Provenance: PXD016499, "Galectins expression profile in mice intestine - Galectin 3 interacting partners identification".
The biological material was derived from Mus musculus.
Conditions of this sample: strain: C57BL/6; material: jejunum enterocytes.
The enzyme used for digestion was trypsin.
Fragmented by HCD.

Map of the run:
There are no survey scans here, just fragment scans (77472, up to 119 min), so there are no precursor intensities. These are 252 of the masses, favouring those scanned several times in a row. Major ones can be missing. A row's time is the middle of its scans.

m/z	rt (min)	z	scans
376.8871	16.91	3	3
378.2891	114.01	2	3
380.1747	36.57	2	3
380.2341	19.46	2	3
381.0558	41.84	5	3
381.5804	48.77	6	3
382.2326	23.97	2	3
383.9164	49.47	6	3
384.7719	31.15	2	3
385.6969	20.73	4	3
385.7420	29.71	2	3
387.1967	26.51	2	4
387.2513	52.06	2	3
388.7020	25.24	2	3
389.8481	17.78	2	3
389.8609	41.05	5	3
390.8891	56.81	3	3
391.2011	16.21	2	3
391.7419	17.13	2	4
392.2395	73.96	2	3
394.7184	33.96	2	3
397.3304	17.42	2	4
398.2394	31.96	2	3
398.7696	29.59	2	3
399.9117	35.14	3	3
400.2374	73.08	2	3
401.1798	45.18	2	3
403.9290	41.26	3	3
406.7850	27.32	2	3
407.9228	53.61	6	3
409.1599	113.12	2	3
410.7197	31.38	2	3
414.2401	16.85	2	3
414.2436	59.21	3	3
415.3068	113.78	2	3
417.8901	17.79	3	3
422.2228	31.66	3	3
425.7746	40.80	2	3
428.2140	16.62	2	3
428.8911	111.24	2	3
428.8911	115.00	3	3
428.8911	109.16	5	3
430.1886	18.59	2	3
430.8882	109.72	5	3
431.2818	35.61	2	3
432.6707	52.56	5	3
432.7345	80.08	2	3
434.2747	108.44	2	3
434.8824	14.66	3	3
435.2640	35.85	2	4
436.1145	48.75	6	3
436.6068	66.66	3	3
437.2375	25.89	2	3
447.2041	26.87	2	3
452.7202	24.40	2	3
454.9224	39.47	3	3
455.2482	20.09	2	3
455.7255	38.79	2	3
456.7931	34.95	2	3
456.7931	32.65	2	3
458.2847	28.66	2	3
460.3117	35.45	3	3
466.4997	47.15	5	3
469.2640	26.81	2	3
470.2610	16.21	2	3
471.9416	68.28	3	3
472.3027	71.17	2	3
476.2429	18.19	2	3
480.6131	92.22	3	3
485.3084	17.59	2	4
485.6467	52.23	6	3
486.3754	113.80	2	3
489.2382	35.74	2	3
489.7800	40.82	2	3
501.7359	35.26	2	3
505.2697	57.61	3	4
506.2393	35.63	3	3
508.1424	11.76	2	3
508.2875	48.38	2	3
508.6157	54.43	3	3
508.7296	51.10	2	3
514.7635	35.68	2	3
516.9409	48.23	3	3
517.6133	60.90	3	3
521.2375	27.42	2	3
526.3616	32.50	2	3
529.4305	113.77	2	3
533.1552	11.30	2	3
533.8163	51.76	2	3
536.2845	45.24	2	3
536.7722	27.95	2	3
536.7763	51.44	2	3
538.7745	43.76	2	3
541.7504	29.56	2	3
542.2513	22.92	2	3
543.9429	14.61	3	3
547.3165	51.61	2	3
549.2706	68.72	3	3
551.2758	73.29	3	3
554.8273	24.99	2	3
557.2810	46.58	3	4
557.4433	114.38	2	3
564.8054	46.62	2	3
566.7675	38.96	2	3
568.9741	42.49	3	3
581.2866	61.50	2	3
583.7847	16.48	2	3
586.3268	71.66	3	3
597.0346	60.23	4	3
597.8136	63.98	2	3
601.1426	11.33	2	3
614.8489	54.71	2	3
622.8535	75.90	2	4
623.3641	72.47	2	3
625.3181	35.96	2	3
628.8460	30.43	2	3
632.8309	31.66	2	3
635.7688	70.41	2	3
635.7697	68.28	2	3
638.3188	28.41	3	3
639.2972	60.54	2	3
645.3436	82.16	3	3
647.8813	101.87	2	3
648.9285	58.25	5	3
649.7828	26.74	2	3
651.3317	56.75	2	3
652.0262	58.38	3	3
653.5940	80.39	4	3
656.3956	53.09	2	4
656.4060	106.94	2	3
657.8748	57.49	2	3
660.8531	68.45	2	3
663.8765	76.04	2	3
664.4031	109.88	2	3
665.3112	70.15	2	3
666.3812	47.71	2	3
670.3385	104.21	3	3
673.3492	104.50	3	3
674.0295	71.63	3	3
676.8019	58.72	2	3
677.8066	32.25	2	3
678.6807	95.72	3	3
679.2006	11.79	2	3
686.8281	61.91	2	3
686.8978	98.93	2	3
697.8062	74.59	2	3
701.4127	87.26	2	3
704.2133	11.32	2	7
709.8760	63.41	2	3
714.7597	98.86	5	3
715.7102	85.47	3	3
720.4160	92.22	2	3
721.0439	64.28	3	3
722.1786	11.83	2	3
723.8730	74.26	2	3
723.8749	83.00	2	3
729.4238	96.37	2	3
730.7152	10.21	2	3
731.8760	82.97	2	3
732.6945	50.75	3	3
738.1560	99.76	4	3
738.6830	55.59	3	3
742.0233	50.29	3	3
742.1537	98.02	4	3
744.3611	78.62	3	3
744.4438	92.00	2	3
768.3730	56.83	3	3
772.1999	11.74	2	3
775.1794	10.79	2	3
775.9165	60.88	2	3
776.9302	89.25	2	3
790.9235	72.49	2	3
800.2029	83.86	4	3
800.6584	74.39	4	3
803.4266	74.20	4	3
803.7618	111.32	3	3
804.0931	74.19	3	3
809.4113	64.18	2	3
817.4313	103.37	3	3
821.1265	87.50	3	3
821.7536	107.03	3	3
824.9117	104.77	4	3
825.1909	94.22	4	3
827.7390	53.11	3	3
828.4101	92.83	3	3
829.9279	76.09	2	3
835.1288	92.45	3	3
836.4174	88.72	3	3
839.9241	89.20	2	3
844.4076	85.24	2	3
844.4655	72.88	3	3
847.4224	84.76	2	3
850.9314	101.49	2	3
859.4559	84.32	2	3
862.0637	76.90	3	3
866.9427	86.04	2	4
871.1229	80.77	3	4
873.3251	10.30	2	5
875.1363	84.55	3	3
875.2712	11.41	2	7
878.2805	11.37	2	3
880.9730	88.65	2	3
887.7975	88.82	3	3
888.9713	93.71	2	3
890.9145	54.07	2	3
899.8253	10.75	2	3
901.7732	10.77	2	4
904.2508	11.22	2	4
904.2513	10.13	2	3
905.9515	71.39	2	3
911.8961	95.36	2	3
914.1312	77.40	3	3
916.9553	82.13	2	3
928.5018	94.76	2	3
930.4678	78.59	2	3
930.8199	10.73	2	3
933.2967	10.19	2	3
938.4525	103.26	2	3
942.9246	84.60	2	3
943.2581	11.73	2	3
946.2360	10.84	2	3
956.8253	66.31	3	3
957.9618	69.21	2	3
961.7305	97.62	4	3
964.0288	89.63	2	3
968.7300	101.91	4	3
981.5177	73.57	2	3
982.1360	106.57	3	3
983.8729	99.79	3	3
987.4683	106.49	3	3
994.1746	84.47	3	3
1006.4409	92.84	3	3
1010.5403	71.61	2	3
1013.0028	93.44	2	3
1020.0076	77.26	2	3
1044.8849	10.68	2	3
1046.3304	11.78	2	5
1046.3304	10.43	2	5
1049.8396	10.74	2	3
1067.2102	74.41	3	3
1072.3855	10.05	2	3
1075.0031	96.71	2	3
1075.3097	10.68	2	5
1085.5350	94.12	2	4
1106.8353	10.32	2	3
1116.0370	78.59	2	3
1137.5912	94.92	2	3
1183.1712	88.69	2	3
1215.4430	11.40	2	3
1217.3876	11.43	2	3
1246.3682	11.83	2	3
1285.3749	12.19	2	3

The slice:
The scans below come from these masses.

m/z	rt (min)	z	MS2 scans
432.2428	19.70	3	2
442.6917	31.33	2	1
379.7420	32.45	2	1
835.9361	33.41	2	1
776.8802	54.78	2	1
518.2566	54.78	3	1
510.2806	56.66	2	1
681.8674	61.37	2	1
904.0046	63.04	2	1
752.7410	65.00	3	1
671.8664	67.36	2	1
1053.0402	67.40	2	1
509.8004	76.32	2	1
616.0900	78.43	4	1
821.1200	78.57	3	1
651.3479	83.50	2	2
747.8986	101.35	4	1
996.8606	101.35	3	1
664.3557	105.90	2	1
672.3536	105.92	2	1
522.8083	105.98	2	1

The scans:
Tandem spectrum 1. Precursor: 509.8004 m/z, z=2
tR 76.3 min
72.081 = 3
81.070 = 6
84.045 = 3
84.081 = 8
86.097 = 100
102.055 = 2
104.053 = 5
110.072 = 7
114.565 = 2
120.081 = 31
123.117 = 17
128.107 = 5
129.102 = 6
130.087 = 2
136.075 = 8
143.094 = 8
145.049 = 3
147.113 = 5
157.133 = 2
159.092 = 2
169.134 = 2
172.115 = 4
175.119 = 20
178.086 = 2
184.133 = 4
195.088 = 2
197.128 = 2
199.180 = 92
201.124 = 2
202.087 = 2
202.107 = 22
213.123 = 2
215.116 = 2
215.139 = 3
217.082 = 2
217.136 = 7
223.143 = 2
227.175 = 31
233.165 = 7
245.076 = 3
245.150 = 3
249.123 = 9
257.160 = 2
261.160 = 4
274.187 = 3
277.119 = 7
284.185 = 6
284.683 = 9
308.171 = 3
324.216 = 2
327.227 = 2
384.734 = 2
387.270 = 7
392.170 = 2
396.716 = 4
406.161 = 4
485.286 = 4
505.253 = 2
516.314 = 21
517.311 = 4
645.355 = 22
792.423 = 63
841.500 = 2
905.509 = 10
Proposed peptides:
- LLFEELVR (prob. 99%)
Ions assigned: 72.081 imm. V, 84.045 imm. E-H2O, 86.097 imm. L/I, 102.055 imm. E, 120.081 imm. F, 175.119 y1, 199.180 a2, 227.175 b2, 233.165 LF-CO internal, 249.123 FE-CO internal, 257.160 y2-NH3, 261.160 LF internal, 274.187 y2, 277.119 FE internal, 387.270 y3, 396.716 y6++, 406.161 FEE internal, 516.314 y4, 645.355 y5, 792.423 y6, 905.509 y7

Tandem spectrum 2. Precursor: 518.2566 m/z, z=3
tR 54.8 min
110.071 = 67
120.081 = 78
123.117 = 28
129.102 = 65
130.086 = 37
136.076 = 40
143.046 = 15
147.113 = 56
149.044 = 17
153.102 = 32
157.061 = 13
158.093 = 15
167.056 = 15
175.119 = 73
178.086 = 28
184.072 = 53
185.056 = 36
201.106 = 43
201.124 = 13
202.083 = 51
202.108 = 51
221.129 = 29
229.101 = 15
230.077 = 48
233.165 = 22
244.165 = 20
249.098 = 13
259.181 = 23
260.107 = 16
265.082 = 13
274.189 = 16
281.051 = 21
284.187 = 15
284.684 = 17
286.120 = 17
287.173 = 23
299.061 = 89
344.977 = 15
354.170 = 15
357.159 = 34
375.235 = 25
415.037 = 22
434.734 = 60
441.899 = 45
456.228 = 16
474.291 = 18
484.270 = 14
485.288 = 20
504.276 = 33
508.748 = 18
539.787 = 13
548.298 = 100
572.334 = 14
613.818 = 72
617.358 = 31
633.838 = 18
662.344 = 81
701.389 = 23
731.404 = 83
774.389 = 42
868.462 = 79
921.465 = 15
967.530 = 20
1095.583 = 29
Proposed peptides:
- NDPMGAVHNIESLR (prob. 99%)
Ions assigned: 110.071 imm. H, 158.093 y1-NH3, 175.119 y1, 201.106 PM-CO internal, 201.124 SL internal, 202.083 a2, 229.101 PM internal, 230.077 b2, 260.107 MGA internal, 286.120 PMG internal, 357.159 PMGA internal, 375.235 y3, 434.734 y7++, 441.899 y12+++, 456.228 PMGAV internal, 484.270 y8++, 504.276 y4, 539.787 y10-NH3++, 548.298 y10++, 613.818 y11++, 617.358 y5, 662.344 y12++, 731.404 y6, 868.462 y7, 967.530 y8, 1095.583 y10

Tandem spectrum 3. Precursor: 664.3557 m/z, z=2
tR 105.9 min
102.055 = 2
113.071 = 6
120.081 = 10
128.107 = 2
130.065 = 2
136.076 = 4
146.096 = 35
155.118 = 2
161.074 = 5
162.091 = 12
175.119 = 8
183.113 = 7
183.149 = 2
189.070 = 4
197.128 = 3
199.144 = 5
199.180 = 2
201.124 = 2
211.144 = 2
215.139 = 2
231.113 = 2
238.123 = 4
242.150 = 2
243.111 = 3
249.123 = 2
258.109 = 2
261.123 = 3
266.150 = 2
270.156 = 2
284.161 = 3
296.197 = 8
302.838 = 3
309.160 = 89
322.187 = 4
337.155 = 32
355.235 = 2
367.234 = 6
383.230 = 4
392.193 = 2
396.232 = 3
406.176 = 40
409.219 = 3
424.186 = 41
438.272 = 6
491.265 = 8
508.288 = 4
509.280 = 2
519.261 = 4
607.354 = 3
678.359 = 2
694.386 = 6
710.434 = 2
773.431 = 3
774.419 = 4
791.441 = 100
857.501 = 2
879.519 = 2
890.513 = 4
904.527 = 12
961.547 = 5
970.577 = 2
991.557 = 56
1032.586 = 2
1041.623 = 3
Proposed peptides:
- [Delta:H(2)C(2)]-YFSLPSVVFSR (prob. 90%)
Ions assigned: 120.081 imm. F, 136.076 imm. Y, 162.091 a1, 175.119 y1, 183.113 SL-H2O internal, 183.149 LP-CO internal, 199.144 VV internal, 201.124 SL internal, 211.144 LP internal, 266.150 PSV-H2O internal, 284.161 PSV internal, 309.160 a2, 337.155 b2, 383.230 PSVV internal, 392.193 y3-NH3, 406.176 b3-H2O, 409.219 y3, 424.186 b3, 491.265 y4-NH3, 508.288 y4, 519.261 b4-H2O, 607.354 y5, 694.386 y6, 773.431 y7-H2O, 774.419 y7-NH3, 791.441 y7, 904.527 y8, 991.557 y9

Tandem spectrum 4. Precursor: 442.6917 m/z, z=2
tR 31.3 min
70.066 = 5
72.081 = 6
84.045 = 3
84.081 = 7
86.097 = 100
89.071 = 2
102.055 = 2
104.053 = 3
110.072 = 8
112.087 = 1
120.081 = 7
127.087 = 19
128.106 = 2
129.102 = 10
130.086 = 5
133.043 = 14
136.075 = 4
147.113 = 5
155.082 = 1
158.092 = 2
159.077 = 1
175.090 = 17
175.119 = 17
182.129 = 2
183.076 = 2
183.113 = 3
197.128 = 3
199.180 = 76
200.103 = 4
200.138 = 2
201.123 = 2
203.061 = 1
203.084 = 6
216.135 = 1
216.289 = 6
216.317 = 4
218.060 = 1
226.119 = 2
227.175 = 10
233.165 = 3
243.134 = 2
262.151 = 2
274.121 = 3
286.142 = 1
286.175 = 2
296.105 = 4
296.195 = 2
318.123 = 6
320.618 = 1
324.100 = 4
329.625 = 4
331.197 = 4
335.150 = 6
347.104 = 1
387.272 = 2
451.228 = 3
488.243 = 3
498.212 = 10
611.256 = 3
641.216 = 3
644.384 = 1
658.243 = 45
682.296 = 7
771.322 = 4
Proposed peptides:
- AMAC[Carbamidomethyl]FER (prob. 90%)
Ions assigned: 84.045 imm. E-H2O, 102.055 imm. E, 104.053 imm. M, 112.087 imm. R-NH3, 120.081 imm. F, 133.043 imm. C(cam), 158.092 y1-NH3, 175.090 a2, 175.119 y1, 203.084 b2, 274.121 b3, 451.228 y3, 611.256 y4, 682.296 y5

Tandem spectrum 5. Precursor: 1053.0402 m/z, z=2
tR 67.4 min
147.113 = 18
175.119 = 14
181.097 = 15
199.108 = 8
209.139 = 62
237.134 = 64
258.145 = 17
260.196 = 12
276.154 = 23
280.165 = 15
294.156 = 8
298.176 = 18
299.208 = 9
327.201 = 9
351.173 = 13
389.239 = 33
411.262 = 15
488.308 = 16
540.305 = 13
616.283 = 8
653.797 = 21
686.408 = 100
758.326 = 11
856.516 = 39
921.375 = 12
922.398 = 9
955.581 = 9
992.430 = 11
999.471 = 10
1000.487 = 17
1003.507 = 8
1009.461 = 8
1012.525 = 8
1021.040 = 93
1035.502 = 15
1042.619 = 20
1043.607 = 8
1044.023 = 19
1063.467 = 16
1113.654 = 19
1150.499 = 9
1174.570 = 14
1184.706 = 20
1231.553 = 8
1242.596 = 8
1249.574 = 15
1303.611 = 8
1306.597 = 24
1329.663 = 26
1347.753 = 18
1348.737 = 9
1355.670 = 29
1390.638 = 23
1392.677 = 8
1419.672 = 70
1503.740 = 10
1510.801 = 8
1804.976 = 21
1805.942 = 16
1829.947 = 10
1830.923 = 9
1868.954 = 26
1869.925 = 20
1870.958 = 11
Proposed peptides:
- HVGGPM[Oxidation]YYAASVGLPTVLEK (prob. 99%)
Ions assigned: 147.113 y1, 181.097 PT-H2O internal, 199.108 PT internal, 209.139 a2, 237.134 b2, 258.145 y2-H2O, 276.154 y2, 280.165 PTV-H2O internal, 294.156 b3, 298.176 PTV internal, 351.173 b4, 389.239 y3, 411.262 LPTV internal, 488.308 y4, 540.305 PTVLE internal, 616.283 b12-H2O++, 653.797 b13++, 686.408 y6, 758.326 b7, 856.516 y8, 955.581 y9, 992.430 b9, 999.471 b10-CH4SO, 1021.040 precursor-CH4SO++, 1042.619 y10, 1044.023 precursor-H2O++, 1063.467 b10, 1113.654 y11, 1150.499 b11, 1184.706 y12, 1231.553 b12-H2O, 1242.596 b13-CH4SO, 1249.574 b12, 1306.597 b13, 1347.753 y13, 1355.670 b14-CH4SO, 1419.672 b14, 1510.801 y14, 1829.947 b18, 1868.954 y18

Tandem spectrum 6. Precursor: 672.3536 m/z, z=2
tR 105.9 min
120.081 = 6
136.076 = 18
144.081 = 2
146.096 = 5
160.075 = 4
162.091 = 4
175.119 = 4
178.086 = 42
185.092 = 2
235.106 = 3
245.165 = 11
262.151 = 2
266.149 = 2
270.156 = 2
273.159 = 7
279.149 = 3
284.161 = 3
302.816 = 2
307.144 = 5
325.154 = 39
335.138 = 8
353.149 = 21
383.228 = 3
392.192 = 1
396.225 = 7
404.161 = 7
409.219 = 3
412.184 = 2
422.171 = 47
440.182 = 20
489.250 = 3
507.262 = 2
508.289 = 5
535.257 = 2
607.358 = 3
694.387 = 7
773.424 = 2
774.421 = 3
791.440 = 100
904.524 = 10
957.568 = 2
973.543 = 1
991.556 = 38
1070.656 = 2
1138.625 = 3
Against scan 3, this peptide measures about 16.00 Da heavier. The peaks in common include scan 3's y1, y3, y4, y5, y6, y7, y8 and y9. Shifted by that mass: scan 3's b2 to 353.149, b3 to 440.182.
Proposed peptides:
- [Acetyl]-YFSLPSVVFSR (prob. 85%)
Ions assigned: 120.081 imm. F, 136.076 imm. Y, 175.119 y1, 178.086 a1, 185.092 PS internal, 235.106 FS internal, 262.151 y2, 266.149 PSV-H2O internal, 284.161 PSV internal, 325.154 a2, 335.138 b2-H2O, 353.149 b2, 383.228 PSVV internal, 392.192 y3-NH3, 396.225 y7++, 409.219 y3, 412.184 a3, 422.171 b3-H2O, 440.182 b3, 508.289 y4, 535.257 b4-H2O, 607.358 y5, 694.387 y6, 773.424 y7-H2O, 774.421 y7-NH3, 791.440 y7, 904.524 y8, 973.543 y9-H2O, 991.556 y9, 1138.625 y10

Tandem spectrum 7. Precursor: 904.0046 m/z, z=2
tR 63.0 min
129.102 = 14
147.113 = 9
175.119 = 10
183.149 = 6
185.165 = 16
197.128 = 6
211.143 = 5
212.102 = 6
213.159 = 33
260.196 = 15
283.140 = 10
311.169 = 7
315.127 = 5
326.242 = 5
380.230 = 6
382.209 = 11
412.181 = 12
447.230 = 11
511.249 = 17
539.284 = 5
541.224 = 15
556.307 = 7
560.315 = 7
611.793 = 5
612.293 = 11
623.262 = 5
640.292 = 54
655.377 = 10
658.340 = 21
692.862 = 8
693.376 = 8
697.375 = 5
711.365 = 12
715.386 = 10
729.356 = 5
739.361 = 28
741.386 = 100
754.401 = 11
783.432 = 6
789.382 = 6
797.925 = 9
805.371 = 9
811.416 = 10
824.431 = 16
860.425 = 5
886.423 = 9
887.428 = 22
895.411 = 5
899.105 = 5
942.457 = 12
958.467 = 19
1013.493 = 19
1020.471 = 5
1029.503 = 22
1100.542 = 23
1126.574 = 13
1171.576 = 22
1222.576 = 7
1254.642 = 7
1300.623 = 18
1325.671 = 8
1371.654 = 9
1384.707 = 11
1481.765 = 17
Proposed peptides:
- VILPPGKELAMPGEDLK (prob. 99%)
Ions assigned: 129.102 y1-H2O, 147.113 y1, 185.165 a2, 213.159 b2, 260.196 y2, 326.242 b3, 380.230 PPGK internal, 658.340 y6, 692.862 y13++, 741.386 y14++, 789.382 y7, 797.925 y15++, 860.425 y8, 1384.707 y13, 1481.765 y14
Likely also present: KENALVQMADASQAQLAMNHLSGQR, charge 3, m/z 904.45; its peaks: 175.119 y1, 447.230 y4, 556.307 b5, 560.315 y5, 655.377 b6, 697.375 y6, 783.432 b7, 811.416 y7, 942.457 y8, 1013.493 y9, 1100.542 b10, 1126.574 y10, 1171.576 b11, 1254.642 y11, 1325.671 y12

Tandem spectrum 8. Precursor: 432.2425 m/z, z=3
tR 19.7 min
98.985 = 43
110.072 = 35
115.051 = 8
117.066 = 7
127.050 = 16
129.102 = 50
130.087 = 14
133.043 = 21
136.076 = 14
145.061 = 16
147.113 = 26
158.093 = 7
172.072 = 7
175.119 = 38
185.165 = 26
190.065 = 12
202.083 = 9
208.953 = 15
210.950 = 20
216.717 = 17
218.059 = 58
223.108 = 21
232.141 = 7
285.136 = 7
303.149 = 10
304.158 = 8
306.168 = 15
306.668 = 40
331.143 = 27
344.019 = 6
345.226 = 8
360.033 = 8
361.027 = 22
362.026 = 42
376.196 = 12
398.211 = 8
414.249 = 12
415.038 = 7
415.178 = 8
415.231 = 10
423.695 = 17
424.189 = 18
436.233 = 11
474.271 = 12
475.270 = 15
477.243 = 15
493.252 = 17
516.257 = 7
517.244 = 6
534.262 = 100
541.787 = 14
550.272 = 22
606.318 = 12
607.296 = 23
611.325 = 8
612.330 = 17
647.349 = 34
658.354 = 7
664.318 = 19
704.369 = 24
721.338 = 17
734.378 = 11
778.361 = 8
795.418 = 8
Proposed peptides:
- VLSTVHTHSSVK (prob. 90%)
Ions assigned: 110.072 imm. H, 129.102 y1-H2O, 130.087 y1-NH3, 147.113 y1, 185.165 a2, 398.211 y7++, 541.787 y10++, 658.354 y6, 795.418 y7
Likely also present: C[Carbamidomethyl]GLGTSNR, charge 2, m/z 432.70; its peaks: 175.119 y1, 218.059 b2, 331.143 b3, 376.196 y3, 477.243 y4, 534.262 y5, 647.349 y6, 704.369 y7

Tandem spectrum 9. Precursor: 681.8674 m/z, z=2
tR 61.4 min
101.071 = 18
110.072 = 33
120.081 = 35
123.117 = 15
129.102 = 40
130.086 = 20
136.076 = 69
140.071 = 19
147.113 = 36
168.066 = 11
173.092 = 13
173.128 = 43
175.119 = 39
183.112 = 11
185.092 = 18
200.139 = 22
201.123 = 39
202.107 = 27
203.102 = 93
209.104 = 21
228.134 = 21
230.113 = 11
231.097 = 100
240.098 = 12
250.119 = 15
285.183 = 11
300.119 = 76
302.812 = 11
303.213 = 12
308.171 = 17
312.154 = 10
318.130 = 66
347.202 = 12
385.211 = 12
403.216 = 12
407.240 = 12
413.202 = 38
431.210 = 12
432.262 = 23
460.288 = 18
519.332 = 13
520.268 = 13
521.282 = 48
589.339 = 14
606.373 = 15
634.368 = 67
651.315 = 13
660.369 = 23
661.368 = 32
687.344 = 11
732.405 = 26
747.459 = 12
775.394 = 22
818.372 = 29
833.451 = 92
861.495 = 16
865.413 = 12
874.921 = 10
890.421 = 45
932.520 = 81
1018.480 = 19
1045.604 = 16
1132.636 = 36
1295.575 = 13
Proposed peptides:
- TESIVTATQWVK (prob. 99%)
Ions assigned: 101.071 imm. Q, 129.102 y1-H2O, 130.086 y1-NH3, 147.113 y1, 173.092 TA internal, 173.128 SI-CO internal, 183.112 SI-H2O internal, 201.123 SI internal, 203.102 a2, 230.113 TQ internal, 231.097 b2, 300.119 b3-H2O, 318.130 b3, 403.216 a4, 413.202 b4-H2O, 431.210 b4, 432.262 y3, 661.368 y5, 732.405 y6, 833.451 y7, 932.520 y8, 1045.604 y9, 1132.636 y10
Likely also present: HAVVNLINYQDDAELATR, charge 3, m/z 681.35; its peaks: 175.119 y1, 209.104 b2, 308.171 b3, 347.202 y3, 407.240 b4, 460.288 y4, 521.282 b5, 634.368 b6, 660.369 y6, 775.394 y7, 861.495 b8, 890.421 y8, 1018.480 y9

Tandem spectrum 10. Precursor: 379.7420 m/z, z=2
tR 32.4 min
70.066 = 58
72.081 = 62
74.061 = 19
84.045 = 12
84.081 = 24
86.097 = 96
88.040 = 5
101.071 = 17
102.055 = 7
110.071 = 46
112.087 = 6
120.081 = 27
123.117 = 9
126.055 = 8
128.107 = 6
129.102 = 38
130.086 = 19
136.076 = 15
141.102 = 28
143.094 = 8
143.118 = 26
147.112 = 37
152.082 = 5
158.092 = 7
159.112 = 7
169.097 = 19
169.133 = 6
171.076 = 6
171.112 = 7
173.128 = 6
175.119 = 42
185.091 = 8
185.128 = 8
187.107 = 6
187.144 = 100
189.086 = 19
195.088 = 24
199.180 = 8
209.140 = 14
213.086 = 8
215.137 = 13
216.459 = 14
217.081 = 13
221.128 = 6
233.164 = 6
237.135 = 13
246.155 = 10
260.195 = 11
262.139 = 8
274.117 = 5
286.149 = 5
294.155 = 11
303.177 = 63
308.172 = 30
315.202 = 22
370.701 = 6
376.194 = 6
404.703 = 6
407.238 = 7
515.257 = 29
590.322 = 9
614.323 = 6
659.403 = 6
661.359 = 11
Proposed peptides: unidentified

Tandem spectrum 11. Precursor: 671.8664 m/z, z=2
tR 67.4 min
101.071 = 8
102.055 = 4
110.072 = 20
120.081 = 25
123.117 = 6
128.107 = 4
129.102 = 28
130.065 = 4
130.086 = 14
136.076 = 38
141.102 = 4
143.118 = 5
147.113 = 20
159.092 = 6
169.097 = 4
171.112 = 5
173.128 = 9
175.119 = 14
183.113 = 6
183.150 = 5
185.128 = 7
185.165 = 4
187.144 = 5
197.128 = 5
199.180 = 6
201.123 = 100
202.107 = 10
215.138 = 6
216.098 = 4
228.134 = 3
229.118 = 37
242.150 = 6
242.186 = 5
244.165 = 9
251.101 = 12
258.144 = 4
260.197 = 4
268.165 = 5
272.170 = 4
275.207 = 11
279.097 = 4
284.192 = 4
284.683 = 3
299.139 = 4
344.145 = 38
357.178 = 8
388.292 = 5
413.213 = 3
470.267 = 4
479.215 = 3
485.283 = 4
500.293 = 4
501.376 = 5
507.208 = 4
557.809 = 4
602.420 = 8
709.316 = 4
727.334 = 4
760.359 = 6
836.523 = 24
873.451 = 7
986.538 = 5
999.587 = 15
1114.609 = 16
Proposed peptides:
- DLDYYATLLKK (prob. 99%)
Ions assigned: 129.102 y1-H2O, 130.086 y1-NH3, 136.076 imm. Y, 147.113 y1, 187.144 TL-CO internal, 197.128 TL-H2O internal, 201.123 a2, 215.138 TL internal, 229.118 b2, 242.186 LK internal, 251.101 DY-CO internal, 275.207 y2, 279.097 DY internal, 344.145 b3, 388.292 y3, 479.215 a4, 500.293 y8++, 501.376 y4, 507.208 b4, 557.809 y9++, 602.420 y5, 836.523 y7, 999.587 y8, 1114.609 y9

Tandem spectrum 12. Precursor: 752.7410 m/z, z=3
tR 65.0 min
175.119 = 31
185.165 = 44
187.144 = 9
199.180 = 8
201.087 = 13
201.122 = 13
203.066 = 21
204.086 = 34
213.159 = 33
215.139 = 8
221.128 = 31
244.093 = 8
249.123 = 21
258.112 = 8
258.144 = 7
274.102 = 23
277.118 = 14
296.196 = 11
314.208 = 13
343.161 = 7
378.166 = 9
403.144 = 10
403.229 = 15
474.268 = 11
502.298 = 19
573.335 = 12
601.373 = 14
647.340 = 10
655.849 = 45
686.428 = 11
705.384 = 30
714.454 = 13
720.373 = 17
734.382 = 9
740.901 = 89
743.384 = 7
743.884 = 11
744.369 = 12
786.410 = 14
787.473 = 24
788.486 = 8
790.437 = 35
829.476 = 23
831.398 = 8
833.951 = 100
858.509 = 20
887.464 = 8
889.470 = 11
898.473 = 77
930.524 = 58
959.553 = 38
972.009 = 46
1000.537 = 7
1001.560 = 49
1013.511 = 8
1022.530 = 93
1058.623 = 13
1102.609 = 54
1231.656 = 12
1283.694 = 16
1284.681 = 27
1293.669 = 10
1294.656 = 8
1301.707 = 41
Proposed peptides:
- LVTFESVAVPLQQGAEQQRR (prob. 90%)
Ions assigned: 175.119 y1, 185.165 a2, 201.087 AE internal, 201.122 VT internal, 213.159 b2, 221.128 TF-CO internal, 249.123 TF internal, 258.144 SVA internal, 277.118 FE internal, 296.196 b3-H2O, 314.208 b3, 378.166 TFE internal, 647.340 y11-NH3++, 655.849 y11++, 705.384 y12++, 740.901 y13++, 790.437 y14++, 833.951 y15++, 889.470 y16-H2O++, 898.473 y16++, 972.009 y17++, 1022.530 y18++, 1293.669 y11-NH3
Likely also present: SDAETATDLVVLDR, charge 2, m/z 752.88; its peaks: 203.066 b2, 274.102 b3, 403.144 b4, 403.229 y3, 502.298 y4, 714.454 y6, 829.476 y7, 930.524 y8, 1001.560 y9, 1102.609 y10, 1231.656 y11

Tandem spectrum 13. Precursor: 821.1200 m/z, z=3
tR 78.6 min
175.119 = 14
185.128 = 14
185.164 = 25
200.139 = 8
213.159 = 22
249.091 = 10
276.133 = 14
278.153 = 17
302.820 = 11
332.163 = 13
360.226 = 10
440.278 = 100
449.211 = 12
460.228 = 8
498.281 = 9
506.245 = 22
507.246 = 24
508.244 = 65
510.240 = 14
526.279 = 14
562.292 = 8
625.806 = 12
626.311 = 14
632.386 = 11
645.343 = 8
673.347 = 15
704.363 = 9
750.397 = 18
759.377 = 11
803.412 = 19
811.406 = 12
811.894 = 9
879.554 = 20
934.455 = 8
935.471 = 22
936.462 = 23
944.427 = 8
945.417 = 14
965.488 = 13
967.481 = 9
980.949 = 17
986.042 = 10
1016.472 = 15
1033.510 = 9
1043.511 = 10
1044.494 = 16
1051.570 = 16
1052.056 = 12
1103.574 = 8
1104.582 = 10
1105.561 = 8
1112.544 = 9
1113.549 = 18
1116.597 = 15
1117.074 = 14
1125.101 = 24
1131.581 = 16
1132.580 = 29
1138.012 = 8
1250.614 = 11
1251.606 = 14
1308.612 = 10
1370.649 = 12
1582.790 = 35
Proposed peptides:
- IVFMTTNYIDRLDPALIRPGR (prob. 90%)
Ions assigned: 175.119 y1, 185.164 a2, 213.159 b2, 360.226 b3, 440.278 y8++, 632.386 y11++, 750.397 y19+++, 879.554 y8, 986.042 y17++, 1051.570 y18++, 1116.597 y19-NH3++, 1125.101 y19++, 1582.790 b13

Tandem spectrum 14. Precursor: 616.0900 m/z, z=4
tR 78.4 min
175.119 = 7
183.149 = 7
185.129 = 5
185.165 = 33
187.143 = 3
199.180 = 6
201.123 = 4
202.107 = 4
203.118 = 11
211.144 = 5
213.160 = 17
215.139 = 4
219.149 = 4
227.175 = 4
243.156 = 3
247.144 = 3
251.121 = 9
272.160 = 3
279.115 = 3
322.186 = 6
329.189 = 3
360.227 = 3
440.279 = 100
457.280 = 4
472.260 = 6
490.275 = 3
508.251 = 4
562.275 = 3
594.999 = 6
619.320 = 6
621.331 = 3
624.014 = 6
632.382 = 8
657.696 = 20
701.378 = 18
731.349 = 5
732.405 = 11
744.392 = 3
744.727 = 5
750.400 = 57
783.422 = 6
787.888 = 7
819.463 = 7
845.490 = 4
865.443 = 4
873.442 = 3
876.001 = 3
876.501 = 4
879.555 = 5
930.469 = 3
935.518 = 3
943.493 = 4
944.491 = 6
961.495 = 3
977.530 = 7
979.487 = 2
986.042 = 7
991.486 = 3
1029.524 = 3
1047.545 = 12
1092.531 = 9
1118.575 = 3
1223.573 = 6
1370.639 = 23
Same neutral mass as scan 13, at another charge and at about the same time. Shared peaks include that scan's b2, b3, y1, y8, y8++, y11++, y17++ and y19+++.
Proposed peptides:
- IVFMTTNYIDRLDPALIRPGR (prob. 90%)
Ions assigned: 175.119 y1, 185.129 AL internal, 185.165 a2, 199.180 LI-CO internal, 213.160 b2, 219.149 VF-CO internal, 227.175 LI internal, 247.144 VF internal, 251.121 FM-CO internal, 279.115 FM internal, 329.189 y3, 360.227 b3, 440.279 y8++, 624.014 y16+++, 632.382 y11++, 657.696 y17+++, 701.378 y18+++, 750.400 y19+++, 783.422 y20+++, 819.463 y14-NH3++, 879.555 y8, 935.518 y16++, 977.530 y17-NH3++, 986.042 y17++

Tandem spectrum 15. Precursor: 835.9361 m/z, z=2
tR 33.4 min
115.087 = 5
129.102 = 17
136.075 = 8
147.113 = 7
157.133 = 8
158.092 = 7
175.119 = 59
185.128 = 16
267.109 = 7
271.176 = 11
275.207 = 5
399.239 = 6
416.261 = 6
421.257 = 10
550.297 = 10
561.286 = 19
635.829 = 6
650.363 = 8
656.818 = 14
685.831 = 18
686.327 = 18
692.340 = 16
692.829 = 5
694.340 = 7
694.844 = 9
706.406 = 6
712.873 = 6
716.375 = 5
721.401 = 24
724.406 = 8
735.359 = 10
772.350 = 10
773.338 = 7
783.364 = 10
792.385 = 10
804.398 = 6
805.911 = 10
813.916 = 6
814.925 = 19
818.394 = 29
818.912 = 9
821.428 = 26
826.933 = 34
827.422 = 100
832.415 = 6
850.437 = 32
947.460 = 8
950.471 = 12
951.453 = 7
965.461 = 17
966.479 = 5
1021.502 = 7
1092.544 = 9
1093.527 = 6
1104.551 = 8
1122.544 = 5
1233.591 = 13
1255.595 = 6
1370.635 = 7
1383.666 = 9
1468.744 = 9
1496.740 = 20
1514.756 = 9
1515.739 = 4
Proposed peptides:
- ALVHERDEAAYGALR (prob. 99%)
Ions assigned: 136.075 imm. Y, 157.133 a2, 158.092 y1-NH3, 175.119 y1, 185.128 b2, 267.109 HE internal, 271.176 y2-NH3, 399.239 y4-NH3, 416.261 y4, 421.257 b4, 550.297 b5, 561.286 y10++, 650.363 y6, 656.818 b12++, 685.831 y12-NH3++, 686.327 y12-NH3++ isotope, 692.340 b13++, 694.340 y12++, 694.844 y12++ isotope, 706.406 b6, 721.401 y7, 735.359 y13-NH3++, 804.398 b7-NH3, 821.428 b7, 826.933 precursor-H2O++, 827.422 precursor-NH3++, 832.415 y8-H2O, 850.437 y8, 947.460 y9-H2O, 950.471 b8, 965.461 y9, 1021.502 b9, 1092.544 b10, 1104.551 y10-NH3, 1233.591 y11-NH3, 1255.595 b11, 1370.635 y12-NH3, 1383.666 b13, 1468.744 y13-H2O, 1496.740 b14

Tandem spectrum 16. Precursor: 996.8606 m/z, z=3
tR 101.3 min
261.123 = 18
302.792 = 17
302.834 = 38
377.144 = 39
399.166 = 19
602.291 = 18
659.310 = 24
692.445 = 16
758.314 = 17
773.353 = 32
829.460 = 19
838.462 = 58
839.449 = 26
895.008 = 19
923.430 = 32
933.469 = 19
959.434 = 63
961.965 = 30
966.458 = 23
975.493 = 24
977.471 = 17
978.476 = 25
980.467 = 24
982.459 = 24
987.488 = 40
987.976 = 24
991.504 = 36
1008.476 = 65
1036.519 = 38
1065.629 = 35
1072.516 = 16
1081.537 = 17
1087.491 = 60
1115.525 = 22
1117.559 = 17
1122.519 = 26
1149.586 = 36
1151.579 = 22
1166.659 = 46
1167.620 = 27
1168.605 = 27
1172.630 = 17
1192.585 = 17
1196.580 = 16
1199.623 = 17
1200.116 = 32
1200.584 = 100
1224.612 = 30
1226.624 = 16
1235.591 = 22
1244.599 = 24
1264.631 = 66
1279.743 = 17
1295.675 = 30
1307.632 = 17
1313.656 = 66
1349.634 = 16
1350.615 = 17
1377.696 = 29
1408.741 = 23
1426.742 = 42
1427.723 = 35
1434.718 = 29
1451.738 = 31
Proposed peptides:
- SFNRGDVFLLDLGKLIIQWNGPESNR (prob. 99%)
Ions assigned: 602.291 y5, 659.310 y6, 773.353 y7, 829.460 b15-H2O++, 838.462 b15++, 895.008 b16++, 923.430 b8, 959.434 y8, 1036.519 b9, 1087.491 y9, 1200.584 y10, 1264.631 b11, 1313.656 y11, 1408.741 y12-H2O, 1426.742 y12

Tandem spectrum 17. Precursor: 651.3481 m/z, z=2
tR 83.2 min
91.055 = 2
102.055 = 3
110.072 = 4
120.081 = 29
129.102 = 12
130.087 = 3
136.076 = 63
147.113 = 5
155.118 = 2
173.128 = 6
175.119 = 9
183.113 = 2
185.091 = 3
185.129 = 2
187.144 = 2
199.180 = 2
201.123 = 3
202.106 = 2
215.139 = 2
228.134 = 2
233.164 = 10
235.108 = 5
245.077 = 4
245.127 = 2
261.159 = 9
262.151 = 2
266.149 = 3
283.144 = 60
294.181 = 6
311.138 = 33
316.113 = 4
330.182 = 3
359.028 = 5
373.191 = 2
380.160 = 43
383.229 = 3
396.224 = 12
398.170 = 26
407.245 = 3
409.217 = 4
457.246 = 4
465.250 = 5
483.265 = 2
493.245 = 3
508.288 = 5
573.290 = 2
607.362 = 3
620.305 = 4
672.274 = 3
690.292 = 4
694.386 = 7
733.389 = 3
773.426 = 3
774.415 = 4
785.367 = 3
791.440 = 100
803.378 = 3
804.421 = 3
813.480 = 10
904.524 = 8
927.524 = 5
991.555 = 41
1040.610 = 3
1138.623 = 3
Against scan 3, this peptide measures about 26.02 Da lighter. Recurring here: that scan's y1, y3, y4, y6, y7, y8 and y9. Moved by the same mass: that scan's b2 to 311.138, b3 to 398.170.
Proposed peptides:
- YFSLPSVVFSR (prob. 99%)
Ions assigned: 120.081 imm. F, 136.076 imm. Y, 173.128 SL-CO internal, 175.119 y1, 183.113 SL-H2O internal, 185.091 PS internal, 201.123 SL internal, 235.108 FS internal, 245.127 y2-NH3, 262.151 y2, 283.144 a2, 311.138 b2, 380.160 b3-H2O, 383.229 PSVV internal, 396.224 y7++, 398.170 b3, 409.217 y3, 493.245 b4-H2O, 508.288 y4, 694.386 y6, 773.426 y7-H2O, 774.415 y7-NH3, 791.440 y7, 904.524 y8, 991.555 y9, 1138.623 y10
Likely also present: ETKDTDIVDEAIYYFK, charge 3, m/z 650.65; its peaks: 147.113 y1, 294.181 y2, 457.246 y3, 620.305 y4, 690.292 b6, 733.389 y5, 803.378 b7

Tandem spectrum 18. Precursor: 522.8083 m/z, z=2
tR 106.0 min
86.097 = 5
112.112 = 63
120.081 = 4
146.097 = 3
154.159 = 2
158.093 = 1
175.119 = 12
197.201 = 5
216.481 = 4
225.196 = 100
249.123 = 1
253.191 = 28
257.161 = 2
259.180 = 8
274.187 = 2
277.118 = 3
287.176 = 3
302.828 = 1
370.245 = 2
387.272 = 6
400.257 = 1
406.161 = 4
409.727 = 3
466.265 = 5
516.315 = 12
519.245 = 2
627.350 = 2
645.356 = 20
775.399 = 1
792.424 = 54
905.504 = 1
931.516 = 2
Against scan 1, the neutral mass is about 26.02 Da heavier. Recurring here: scan 1's y1, y2, y3, y4, y5, y6 and y7. Moved by the same mass: scan 1's b2 to 253.191.
Proposed peptides:
- [Delta:H(2)C(2)]-LLFEELVR (prob. 80%)
Ions assigned: 86.097 imm. L/I, 112.112 a1, 120.081 imm. F, 158.093 y1-NH3, 175.119 y1, 225.196 a2, 249.123 FE-CO internal, 253.191 b2, 257.161 y2-NH3, 274.187 y2, 277.118 FE internal, 370.245 y3-NH3, 387.272 y3, 400.257 b3, 406.161 FEE internal, 516.315 y4, 519.245 LFEE internal, 627.350 y5-H2O, 645.356 y5, 775.399 y6-NH3, 792.424 y6, 905.504 y7

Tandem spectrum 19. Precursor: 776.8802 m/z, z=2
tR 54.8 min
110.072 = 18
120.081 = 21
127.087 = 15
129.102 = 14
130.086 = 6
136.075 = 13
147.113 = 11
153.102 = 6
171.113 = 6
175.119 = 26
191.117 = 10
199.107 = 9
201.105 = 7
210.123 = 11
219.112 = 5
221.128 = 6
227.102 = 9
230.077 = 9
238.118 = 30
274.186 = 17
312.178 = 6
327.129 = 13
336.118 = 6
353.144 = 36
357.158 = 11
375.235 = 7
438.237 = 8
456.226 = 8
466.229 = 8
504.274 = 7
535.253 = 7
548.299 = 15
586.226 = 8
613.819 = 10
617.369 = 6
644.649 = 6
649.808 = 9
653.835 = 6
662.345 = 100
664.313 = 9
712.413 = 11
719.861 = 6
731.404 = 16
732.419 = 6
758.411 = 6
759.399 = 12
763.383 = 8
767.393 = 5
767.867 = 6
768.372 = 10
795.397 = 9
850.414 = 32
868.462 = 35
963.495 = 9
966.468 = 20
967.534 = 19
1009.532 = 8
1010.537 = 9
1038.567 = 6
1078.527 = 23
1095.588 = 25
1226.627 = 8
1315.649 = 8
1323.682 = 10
Same neutral mass as scan 2, in a different charge state and at about the same time. Shared peaks include that scan's y4, y6, y7, y8, y10, y10++, y11++ and y12++.
Proposed peptides:
- NDPMGAVHNIESLR (prob. 99%)
Ions assigned: 110.072 imm. H, 171.113 AV internal, 175.119 y1, 230.077 b2, 327.129 b3, 357.158 PMGA internal, 375.235 y3, 456.226 PMGAV internal, 504.274 y4, 548.299 y10++, 586.226 b6, 613.819 y11++, 653.835 y12-NH3++, 662.345 y12++, 719.861 y13++, 731.404 y6, 767.867 precursor-H2O++, 768.372 precursor-NH3++, 868.462 y7, 967.534 y8, 1038.567 y9, 1095.588 y10, 1226.627 y11, 1323.682 y12

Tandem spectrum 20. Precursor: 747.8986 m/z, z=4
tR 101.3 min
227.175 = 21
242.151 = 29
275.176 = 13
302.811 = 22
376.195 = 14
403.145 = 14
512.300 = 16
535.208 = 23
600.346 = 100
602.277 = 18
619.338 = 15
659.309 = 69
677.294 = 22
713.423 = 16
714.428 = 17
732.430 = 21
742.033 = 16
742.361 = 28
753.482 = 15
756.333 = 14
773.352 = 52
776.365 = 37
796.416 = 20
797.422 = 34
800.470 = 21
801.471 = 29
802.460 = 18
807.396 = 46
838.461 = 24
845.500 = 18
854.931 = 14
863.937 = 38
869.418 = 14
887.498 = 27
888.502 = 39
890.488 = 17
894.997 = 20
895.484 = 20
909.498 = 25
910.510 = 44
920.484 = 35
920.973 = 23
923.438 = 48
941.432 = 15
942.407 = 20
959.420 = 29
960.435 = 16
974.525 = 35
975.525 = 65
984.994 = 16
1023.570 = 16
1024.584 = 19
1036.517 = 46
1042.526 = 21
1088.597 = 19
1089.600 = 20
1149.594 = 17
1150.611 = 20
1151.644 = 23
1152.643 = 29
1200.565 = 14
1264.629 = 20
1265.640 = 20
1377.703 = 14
Same neutral mass as scan 16, at another charge and at about the same time. The peaks in common include scan 16's b11, b15++, b16++, y5, y6, y7, y8 and y10.
Proposed peptides:
- SFNRGDVFLLDLGKLIIQWNGPESNR (prob. 99%)
Ions assigned: 376.195 y3, 602.277 y5, 659.309 y6, 677.294 b6, 756.333 y7-NH3, 773.352 y7, 776.365 b7, 797.422 y14-H2O++, 838.461 b15++, 894.997 b16++, 920.484 y16++, 923.438 b8, 941.432 y8-H2O, 942.407 y8-NH3, 959.420 y8, 1024.584 y18-H2O++, 1036.517 b9, 1149.594 b10, 1200.565 y10, 1264.629 b11, 1265.640 b11 isotope, 1377.703 b12
Likely also present: LLGPSAAADILQLSSSLPLQSR, charge 3, m/z 746.42; its peaks: 227.175 b2, 600.346 y5, 713.423 y6, 796.416 b9, 909.498 b10, 974.525 y9

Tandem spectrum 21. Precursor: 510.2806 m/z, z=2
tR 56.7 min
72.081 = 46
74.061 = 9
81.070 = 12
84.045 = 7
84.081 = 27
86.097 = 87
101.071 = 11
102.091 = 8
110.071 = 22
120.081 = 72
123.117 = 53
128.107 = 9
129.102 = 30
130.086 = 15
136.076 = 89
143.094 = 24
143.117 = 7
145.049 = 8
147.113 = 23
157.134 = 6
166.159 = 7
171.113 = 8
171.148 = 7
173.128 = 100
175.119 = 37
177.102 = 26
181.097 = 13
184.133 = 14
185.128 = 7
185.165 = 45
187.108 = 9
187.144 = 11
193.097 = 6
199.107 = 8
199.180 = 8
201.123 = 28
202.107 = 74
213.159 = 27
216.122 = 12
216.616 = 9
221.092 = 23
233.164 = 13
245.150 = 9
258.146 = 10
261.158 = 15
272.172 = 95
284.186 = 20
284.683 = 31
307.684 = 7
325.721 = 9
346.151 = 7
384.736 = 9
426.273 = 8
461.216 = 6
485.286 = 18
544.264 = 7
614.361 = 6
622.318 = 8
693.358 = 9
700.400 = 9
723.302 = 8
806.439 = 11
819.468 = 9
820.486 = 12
Proposed peptides:
- YGVSLIDPR (prob. 98%)
Ions assigned: 72.081 imm. V, 86.097 imm. L/I, 136.076 imm. Y, 175.119 y1, 193.097 a2, 221.092 b2, 272.172 y2, 700.400 y6

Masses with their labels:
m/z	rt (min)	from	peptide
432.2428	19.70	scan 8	VLSTVHTHSSVK
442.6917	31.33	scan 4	AMAC[Carbamidomethyl]FER
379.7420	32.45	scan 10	unlabelled
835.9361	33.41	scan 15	ALVHERDEAAYGALR
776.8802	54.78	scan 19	NDPMGAVHNIESLR
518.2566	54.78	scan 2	NDPMGAVHNIESLR
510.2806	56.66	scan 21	YGVSLIDPR
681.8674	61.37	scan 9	TESIVTATQWVK
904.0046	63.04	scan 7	VILPPGKELAMPGEDLK
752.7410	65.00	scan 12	LVTFESVAVPLQQGAEQQRR
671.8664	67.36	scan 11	DLDYYATLLKK
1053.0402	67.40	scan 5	HVGGPM[Oxidation]YYAASVGLPTVLEK
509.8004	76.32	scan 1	LLFEELVR
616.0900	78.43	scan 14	IVFMTTNYIDRLDPALIRPGR
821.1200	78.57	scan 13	IVFMTTNYIDRLDPALIRPGR
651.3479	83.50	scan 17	YFSLPSVVFSR
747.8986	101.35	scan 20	SFNRGDVFLLDLGKLIIQWNGPESNR
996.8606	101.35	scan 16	SFNRGDVFLLDLGKLIIQWNGPESNR
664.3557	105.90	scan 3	[Delta:H(2)C(2)]-YFSLPSVVFSR
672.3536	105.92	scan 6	[Acetyl]-YFSLPSVVFSR
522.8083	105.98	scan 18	[Delta:H(2)C(2)]-LLFEELVR (uncertain)